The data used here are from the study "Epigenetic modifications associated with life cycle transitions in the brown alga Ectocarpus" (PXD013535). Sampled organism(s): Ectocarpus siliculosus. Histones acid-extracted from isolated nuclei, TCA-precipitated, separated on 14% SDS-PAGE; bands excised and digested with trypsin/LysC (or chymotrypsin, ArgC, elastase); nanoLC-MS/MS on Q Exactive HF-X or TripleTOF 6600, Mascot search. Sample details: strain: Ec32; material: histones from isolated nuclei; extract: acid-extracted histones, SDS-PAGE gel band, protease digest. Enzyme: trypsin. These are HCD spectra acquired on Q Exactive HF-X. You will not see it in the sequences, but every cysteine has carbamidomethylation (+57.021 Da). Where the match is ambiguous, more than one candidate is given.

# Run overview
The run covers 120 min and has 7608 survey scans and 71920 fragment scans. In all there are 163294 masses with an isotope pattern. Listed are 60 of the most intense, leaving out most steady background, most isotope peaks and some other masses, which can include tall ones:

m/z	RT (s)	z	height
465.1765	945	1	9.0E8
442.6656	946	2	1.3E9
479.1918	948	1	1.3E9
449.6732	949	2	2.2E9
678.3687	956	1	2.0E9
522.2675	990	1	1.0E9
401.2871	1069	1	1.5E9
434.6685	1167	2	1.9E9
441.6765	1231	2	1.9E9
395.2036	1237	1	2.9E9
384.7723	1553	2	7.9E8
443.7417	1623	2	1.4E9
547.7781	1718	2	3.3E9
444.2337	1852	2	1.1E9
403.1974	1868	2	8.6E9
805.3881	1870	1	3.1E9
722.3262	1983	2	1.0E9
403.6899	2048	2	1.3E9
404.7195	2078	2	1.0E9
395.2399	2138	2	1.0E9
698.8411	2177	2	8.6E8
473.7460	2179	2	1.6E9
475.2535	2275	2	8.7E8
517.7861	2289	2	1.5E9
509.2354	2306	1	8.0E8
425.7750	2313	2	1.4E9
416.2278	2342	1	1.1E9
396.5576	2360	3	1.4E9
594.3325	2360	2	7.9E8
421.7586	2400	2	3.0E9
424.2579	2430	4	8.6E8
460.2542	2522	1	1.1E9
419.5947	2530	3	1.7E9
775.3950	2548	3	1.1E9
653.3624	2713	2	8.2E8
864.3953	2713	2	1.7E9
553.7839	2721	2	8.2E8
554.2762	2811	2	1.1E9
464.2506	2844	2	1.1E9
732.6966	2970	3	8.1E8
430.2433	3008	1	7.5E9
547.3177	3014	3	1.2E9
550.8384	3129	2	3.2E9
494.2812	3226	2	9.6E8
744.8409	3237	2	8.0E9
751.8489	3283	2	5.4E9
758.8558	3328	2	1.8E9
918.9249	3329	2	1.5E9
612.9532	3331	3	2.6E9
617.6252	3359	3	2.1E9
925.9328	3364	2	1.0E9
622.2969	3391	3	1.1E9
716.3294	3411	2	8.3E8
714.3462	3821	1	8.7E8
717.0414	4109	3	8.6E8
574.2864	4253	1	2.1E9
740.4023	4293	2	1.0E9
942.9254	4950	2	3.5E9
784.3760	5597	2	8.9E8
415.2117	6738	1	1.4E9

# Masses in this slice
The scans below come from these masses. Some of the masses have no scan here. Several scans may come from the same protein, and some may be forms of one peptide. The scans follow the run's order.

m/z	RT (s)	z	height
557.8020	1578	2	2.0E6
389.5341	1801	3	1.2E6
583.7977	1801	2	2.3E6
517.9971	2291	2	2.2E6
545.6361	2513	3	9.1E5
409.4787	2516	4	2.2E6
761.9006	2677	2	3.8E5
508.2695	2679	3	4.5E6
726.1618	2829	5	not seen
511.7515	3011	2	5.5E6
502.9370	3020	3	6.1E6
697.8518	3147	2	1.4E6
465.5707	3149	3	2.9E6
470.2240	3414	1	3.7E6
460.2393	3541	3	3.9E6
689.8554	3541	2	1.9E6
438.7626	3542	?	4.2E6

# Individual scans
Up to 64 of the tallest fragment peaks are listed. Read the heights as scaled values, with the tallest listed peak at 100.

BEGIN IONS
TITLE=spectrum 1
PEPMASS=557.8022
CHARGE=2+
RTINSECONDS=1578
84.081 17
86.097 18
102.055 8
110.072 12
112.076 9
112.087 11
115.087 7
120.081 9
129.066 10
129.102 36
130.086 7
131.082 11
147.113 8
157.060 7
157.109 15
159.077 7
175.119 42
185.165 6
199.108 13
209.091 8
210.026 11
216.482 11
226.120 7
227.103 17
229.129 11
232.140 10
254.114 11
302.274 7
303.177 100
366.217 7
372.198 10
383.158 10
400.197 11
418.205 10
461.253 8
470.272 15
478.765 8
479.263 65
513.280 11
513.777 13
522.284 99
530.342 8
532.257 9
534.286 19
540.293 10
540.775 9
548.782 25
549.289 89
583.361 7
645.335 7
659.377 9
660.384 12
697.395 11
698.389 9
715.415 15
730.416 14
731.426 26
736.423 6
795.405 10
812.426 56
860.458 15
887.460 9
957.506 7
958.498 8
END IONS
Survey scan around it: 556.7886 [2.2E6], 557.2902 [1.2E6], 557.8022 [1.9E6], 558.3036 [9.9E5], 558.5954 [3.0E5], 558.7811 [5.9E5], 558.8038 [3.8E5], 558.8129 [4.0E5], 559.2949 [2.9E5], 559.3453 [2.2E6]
Candidates: not identified

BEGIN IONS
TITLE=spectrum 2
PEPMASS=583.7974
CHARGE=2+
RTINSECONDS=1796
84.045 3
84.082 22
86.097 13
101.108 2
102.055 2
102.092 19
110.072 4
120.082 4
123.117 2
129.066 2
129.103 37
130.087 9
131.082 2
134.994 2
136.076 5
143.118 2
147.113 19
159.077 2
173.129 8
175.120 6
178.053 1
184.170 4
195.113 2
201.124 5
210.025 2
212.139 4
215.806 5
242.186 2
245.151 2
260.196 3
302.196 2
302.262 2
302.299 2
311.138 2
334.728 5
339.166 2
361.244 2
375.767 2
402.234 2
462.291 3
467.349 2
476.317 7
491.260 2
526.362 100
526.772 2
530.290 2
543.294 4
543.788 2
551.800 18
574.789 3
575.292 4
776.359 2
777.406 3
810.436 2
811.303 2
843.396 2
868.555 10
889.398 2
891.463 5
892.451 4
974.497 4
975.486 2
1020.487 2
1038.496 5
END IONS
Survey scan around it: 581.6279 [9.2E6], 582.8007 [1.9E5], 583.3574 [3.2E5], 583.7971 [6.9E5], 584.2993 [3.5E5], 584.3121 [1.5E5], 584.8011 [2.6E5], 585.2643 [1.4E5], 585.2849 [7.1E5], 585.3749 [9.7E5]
Candidates:
#1 KM[Oxidation]NWETTLK 99%
Fragment matches: 147.113 = y_1; 260.196 = y_2; 361.244 = y_3; 462.291 = y_4; 777.406 = y_6; 891.463 = y_7; 1038.496 = y_8; 1020.487 = b_8; 129.103 = y_1-H2O; 130.087 = y_1-NH3; 242.186 = y_2-H2O; 974.497 = y_8-CH4SO; 212.139 = b_2-CH4SO; 843.396 = b_7-CH4SO; 889.398 = b_7-H2O; 101.108 = a_1; 551.800 = parent-CH4SO 2+; 574.789 = parent-H2O 2+; 575.292 = parent-NH3 2+; 84.045 = immonium E-H2O; 84.082 = immonium K-NH3; 86.097 = immonium L/I; 102.055 = immonium E

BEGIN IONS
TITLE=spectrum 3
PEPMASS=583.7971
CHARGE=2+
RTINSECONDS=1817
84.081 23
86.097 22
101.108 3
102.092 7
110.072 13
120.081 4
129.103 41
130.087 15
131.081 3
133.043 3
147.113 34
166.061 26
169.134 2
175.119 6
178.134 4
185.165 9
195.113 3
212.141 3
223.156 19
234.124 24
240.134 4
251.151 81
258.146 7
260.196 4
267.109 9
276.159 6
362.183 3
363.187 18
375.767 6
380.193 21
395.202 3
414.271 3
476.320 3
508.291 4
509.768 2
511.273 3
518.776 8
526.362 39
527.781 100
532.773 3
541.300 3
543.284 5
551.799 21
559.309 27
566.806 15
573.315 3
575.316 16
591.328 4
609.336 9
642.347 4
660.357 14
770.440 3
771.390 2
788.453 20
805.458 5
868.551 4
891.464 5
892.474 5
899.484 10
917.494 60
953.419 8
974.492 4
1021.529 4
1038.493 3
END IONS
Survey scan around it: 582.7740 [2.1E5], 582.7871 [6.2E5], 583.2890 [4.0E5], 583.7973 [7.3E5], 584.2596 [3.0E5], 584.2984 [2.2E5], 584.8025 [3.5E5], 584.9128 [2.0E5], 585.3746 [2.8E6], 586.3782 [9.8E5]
The same precursor as scan 2 and at about the same time. The peaks in common include that scan's y_1, y_2, y_7 and y_8.
Candidates:
#1 KM[Oxidation]NWETTLK 90%
Fragment matches: 147.113 = y_1; 260.196 = y_2; 591.328 = y_5; 891.464 = y_7; 1038.493 = y_8; 129.103 = y_1-H2O; 130.087 = y_1-NH3; 573.315 = y_5-H2O; 974.492 = y_8-CH4SO; 212.141 = b_2-CH4SO; 101.108 = a_1; 362.183 = a_3; 551.799 = parent-CH4SO 2+; 84.081 = immonium K-NH3; 86.097 = immonium L/I; 892.474 = y_7 isotope

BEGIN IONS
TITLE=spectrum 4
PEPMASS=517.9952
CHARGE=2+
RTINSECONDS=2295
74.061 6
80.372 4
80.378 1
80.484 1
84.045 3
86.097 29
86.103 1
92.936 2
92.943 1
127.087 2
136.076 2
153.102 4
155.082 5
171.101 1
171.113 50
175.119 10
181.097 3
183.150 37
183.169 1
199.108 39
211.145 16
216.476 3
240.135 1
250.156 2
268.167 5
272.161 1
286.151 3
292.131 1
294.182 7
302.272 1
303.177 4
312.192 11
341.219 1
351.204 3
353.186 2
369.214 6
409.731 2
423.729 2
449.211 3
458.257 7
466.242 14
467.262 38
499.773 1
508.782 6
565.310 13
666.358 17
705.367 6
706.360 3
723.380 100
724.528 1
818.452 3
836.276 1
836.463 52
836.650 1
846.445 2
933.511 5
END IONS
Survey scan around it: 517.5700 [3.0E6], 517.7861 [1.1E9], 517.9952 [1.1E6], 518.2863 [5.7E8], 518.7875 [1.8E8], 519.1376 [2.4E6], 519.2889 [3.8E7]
Candidates: unknown
Seems to contain ions of: TPLGTVYQR [z=2] - 175.119 = y_1; 199.108 = b_2; 303.177 = y_2; 312.192 = b_3; 369.214 = b_4; 466.242 = y_3; 565.310 = y_4; 666.358 = y_5; 723.380 = y_6; 836.463 = y_7; 933.511 = y_8

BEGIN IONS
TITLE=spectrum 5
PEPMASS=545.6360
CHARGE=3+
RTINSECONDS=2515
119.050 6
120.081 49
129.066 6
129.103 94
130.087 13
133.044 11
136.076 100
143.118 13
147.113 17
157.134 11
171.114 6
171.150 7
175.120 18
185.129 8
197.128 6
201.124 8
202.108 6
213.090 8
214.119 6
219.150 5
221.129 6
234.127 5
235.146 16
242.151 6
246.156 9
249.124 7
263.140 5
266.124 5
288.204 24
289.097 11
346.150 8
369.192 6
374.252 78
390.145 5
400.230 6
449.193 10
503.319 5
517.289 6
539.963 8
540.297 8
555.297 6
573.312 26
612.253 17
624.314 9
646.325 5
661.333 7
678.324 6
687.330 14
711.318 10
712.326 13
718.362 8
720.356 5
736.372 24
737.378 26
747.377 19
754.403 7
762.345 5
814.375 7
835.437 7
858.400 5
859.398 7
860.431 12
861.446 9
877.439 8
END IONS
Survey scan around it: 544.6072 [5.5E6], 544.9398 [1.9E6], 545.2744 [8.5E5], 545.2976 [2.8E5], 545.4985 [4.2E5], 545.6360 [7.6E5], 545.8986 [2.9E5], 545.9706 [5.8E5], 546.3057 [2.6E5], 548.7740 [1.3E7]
Candidates:
#1 KMNWETTLKDLKK 90%
Fragment matches: 147.113 = y_1; 503.319 = y_4; 624.314 = b_10 2+; 129.103 = y_1-H2O; 130.087 = y_1-NH3; 736.372 = b_12-NH3 2+; 539.963 = parent-NH3 3+; 540.297 = parent-NH3 3+ isotope

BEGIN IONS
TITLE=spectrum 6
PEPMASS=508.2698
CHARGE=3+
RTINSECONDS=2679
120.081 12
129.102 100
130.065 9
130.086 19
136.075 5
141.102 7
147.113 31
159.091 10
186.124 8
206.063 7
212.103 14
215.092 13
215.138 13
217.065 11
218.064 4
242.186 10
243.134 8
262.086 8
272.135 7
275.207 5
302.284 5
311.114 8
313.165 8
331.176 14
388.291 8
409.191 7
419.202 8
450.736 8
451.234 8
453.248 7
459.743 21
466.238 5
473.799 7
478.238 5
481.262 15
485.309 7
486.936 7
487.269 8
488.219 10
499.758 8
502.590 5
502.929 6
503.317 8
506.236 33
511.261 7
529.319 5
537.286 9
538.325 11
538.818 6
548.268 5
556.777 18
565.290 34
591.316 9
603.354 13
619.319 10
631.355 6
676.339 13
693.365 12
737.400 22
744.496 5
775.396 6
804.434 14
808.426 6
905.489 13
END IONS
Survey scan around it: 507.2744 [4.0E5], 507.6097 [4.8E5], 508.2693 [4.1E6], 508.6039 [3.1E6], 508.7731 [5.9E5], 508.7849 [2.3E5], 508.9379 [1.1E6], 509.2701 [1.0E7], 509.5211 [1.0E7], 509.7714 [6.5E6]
Candidates:
#1 M[Oxidation]NWETTLKDLKK 99%
Fragment matches: 147.113 = y_1; 275.207 = y_2; 388.291 = y_3; 503.317 = y_4; 744.496 = y_6; 473.799 = y_8 2+; 538.325 = y_9 2+; 631.355 = y_10 2+; 262.086 = b_2; 129.102 = y_1-H2O; 130.086 = y_1-NH3; 485.309 = y_4-H2O; 529.319 = y_9-H2O 2+; 486.936 = parent-CH4SO 3+; 502.590 = parent-NH3 3+; 159.091 = immonium W; 487.269 = parent-CH4SO 3+ isotope; 502.929 = parent-NH3 3+ isotope

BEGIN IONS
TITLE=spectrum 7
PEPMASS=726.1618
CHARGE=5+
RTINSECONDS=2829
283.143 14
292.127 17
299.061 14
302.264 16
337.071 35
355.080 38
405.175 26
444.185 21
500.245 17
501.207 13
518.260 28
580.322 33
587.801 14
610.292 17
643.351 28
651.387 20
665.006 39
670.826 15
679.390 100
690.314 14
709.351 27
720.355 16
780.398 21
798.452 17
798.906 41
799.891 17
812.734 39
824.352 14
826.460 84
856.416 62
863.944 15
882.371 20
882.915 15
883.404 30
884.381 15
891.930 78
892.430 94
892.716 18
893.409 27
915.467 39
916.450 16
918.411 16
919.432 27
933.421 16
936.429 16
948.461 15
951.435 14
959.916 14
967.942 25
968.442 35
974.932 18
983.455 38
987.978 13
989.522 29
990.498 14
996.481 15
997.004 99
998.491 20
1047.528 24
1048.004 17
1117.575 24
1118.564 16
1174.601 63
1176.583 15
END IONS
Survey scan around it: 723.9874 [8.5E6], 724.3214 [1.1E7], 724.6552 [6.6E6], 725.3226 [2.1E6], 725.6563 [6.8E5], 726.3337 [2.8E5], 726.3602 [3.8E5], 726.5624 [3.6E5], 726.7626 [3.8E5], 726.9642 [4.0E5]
Candidates: no peptide assigned

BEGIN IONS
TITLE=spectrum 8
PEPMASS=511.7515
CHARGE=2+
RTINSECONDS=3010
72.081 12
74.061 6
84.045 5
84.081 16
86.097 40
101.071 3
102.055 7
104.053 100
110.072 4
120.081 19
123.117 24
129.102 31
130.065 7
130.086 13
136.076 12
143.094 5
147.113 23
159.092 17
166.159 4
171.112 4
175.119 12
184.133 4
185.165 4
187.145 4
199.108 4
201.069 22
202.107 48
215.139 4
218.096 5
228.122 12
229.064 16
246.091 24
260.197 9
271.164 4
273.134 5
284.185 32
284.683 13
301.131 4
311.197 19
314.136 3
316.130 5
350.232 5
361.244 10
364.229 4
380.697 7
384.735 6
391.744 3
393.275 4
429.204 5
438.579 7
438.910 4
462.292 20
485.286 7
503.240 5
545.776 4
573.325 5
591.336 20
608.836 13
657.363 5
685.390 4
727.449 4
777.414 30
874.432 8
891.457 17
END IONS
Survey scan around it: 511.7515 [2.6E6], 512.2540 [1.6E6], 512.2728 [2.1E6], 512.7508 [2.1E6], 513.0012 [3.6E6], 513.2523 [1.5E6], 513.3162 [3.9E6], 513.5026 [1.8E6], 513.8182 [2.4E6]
Against scan 3, the neutral mass is about 144.09 Da lighter. Recurring here: scan 3's y_1, y_2, y_5 and y_7.
Candidates:
#1 MNWETTLK 99%
Fragment matches: 147.113 = y_1; 260.197 = y_2; 361.244 = y_3; 462.292 = y_4; 591.336 = y_5; 777.414 = y_6; 891.457 = y_7; 246.091 = b_2; 129.102 = y_1-H2O; 130.086 = y_1-NH3; 573.325 = y_5-H2O; 380.697 = y_6-NH3 2+; 874.432 = y_7-NH3; 229.064 = b_2-NH3; 218.096 = a_2; 503.240 = parent-NH3 2+; 187.145 = internal-TL-CO; 215.139 = internal-TL; 273.134 = internal-NW-CO; 301.131 = internal-NW; 316.130 = internal-WE; 74.061 = immonium T; 84.045 = immonium E-H2O; 84.081 = immonium K-NH3; 86.097 = immonium L/I; 102.055 = immonium E; 104.053 = immonium M; 159.092 = immonium W

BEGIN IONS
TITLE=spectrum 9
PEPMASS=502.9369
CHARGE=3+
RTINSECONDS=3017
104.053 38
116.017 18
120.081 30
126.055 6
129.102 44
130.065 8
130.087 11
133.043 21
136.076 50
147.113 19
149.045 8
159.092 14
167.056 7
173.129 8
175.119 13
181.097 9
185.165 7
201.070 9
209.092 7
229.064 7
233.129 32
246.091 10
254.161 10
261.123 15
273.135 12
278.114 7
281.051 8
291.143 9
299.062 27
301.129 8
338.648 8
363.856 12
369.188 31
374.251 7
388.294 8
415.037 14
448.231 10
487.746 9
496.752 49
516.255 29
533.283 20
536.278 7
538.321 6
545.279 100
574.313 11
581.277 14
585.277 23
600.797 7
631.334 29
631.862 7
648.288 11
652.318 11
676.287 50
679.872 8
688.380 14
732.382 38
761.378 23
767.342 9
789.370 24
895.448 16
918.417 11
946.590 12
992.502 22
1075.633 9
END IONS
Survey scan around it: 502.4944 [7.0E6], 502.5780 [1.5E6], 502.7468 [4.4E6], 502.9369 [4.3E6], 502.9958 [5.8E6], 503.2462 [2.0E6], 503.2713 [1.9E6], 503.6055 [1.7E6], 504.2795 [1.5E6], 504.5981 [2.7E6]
Compared with scan 6, the neutral mass is about 16.00 Da lighter. Shared peaks include scan 6's y_1, y_3 and y_9 2+. Shifted by that mass: that scan's b_2 to 246.091.
Candidates:
#1 MNWETTLKDLKK 90%
Fragment matches: 147.113 = y_1; 388.294 = y_3; 946.590 = y_8; 1075.633 = y_9; 538.321 = y_9 2+; 688.380 = y_11 2+; 246.091 = b_2; 129.102 = y_1-H2O; 130.087 = y_1-NH3; 679.872 = y_11-NH3 2+; 229.064 = b_2-NH3; 104.053 = immonium M; 159.092 = immonium W

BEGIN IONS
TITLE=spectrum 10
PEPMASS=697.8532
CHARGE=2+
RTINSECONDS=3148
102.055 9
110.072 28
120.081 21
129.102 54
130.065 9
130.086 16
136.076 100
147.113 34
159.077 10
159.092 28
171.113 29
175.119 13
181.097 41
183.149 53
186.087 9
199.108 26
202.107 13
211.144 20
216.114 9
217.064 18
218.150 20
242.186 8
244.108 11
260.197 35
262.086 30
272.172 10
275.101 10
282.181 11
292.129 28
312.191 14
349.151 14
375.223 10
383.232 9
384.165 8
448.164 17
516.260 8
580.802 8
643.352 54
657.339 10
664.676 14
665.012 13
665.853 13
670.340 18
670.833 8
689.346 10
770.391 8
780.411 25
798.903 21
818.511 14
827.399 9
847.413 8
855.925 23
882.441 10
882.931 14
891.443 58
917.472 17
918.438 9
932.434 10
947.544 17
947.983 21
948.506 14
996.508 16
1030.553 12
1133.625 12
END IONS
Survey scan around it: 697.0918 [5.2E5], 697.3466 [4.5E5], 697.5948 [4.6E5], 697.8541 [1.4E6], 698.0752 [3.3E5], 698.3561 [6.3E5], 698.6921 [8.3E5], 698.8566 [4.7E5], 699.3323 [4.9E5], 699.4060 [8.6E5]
Relative to scan 6, the neutral mass is about 128.10 Da lighter. The peaks in common include scan 6's b_2 and y_1. Shifted by that mass: scan 6's y_3 to 260.197 (y_2 here), y_4 to 375.223 (y_3 here).
Candidates:
#1 M[Oxidation]NWETTLKDLK 99%
Fragment matches: 147.113 = y_1; 260.197 = y_2; 375.223 = y_3; 947.544 = y_8; 1133.625 = y_9; 262.086 = b_2; 448.164 = b_3; 129.102 = y_1-H2O; 130.086 = y_1-NH3; 242.186 = y_2-H2O; 384.165 = b_3-CH4SO; 665.853 = parent-CH4SO 2+; 689.346 = parent-NH3 2+; 102.055 = immonium E; 159.092 = immonium W

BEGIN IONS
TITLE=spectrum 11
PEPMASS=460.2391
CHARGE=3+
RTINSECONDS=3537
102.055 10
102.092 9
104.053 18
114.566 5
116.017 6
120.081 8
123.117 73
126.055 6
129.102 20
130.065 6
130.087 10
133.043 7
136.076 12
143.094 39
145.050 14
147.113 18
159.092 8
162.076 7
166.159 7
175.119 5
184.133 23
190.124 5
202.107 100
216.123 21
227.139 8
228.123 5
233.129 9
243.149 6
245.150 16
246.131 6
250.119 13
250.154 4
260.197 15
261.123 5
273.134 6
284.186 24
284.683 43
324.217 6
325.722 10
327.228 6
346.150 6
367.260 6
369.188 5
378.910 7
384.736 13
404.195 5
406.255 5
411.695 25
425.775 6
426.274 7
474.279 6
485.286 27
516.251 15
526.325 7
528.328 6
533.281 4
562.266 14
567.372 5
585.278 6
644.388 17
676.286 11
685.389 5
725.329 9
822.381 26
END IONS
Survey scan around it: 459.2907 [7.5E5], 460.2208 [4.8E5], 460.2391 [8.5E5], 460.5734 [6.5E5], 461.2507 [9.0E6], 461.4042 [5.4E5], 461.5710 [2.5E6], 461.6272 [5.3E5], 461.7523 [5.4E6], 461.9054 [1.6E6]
Compared with scan 9, the neutral mass is about 128.09 Da lighter. Shared peaks include that scan's y_1. Shifted by that mass, divided by the ion's charge: that scan's y_3 to 260.197 (y_2 here), y_9 2+ to 474.279 (y_8 2+ here).
Candidates:
#1 MNWETTLKDLK 90%
Fragment matches: 147.113 = y_1; 260.197 = y_2; 474.279 = y_8 2+; 129.102 = y_1-H2O; 130.087 = y_1-NH3; 102.055 = immonium E; 104.053 = immonium M; 159.092 = immonium W

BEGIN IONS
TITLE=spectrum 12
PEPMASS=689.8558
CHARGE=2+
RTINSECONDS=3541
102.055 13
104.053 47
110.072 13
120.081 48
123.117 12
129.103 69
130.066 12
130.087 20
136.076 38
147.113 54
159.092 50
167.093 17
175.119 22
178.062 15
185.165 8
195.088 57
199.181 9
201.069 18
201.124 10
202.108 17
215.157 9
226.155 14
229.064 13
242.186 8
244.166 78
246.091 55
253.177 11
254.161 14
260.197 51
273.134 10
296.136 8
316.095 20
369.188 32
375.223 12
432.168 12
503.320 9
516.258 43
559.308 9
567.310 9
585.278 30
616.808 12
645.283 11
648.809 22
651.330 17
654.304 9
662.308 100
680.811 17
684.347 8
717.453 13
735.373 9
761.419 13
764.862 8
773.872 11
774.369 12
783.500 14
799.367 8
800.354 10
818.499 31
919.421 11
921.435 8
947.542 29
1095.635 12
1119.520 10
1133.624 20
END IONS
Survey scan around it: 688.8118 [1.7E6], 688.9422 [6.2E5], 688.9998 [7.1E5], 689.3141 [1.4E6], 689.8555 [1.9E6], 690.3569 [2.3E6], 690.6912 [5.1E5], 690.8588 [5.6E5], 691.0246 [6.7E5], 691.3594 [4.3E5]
Relative to scan 10, this peptide measures about 15.99 Da lighter. Recurring here: scan 10's y_1, y_2, y_3, y_8 and y_9. Moved by the same mass: scan 10's b_2 to 246.091, b_3 to 432.168.
Candidates:
#1 MNWETTLKDLK 99%
Fragment matches: 147.113 = y_1; 260.197 = y_2; 375.223 = y_3; 503.320 = y_4; 717.453 = y_6; 818.499 = y_7; 947.542 = y_8; 1133.624 = y_9; 567.310 = y_9 2+; 246.091 = b_2; 432.168 = b_3; 1119.520 = b_9; 616.808 = b_10 2+; 129.103 = y_1-H2O; 130.087 = y_1-NH3; 242.186 = y_2-H2O; 229.064 = b_2-NH3; 102.055 = immonium E; 104.053 = immonium M; 159.092 = immonium W

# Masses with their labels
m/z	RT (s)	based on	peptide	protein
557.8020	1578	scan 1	unassigned	-
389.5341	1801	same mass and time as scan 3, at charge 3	KM[Oxidation]NWETTLK	ferredoxin--NADP(+) reductase (D8LCX8)
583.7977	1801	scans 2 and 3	KM[Oxidation]NWETTLK	ferredoxin--NADP(+) reductase (D8LCX8)
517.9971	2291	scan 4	unassigned	-
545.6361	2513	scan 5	KMNWETTLKDLKK	ferredoxin--NADP(+) reductase (D8LCX8)
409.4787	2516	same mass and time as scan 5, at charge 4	KMNWETTLKDLKK	ferredoxin--NADP(+) reductase (D8LCX8)
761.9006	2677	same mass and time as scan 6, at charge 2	M[Oxidation]NWETTLKDLKK	ferredoxin--NADP(+) reductase (D8LCX8)
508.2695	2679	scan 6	M[Oxidation]NWETTLKDLKK	ferredoxin--NADP(+) reductase (D8LCX8)
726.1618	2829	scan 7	unassigned	-
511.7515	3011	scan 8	MNWETTLK	ferredoxin--NADP(+) reductase (D8LCX8)
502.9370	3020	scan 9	MNWETTLKDLKK	ferredoxin--NADP(+) reductase (D8LCX8)
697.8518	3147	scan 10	M[Oxidation]NWETTLKDLK	ferredoxin--NADP(+) reductase (D8LCX8)
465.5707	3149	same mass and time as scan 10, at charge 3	M[Oxidation]NWETTLKDLK	ferredoxin--NADP(+) reductase (D8LCX8)
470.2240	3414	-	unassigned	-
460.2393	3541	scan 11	MNWETTLKDLK	ferredoxin--NADP(+) reductase (D8LCX8)
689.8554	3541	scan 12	MNWETTLKDLK	ferredoxin--NADP(+) reductase (D8LCX8)
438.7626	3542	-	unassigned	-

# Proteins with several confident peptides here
- Scans 2, 3, 5, 6, 8, 9, 10, 11 and 12: 5 peptides of ferredoxin--NADP(+) reductase (Esi_0112_0005, D8LCX8). These scans cover residues 364-376 of its 414 residues.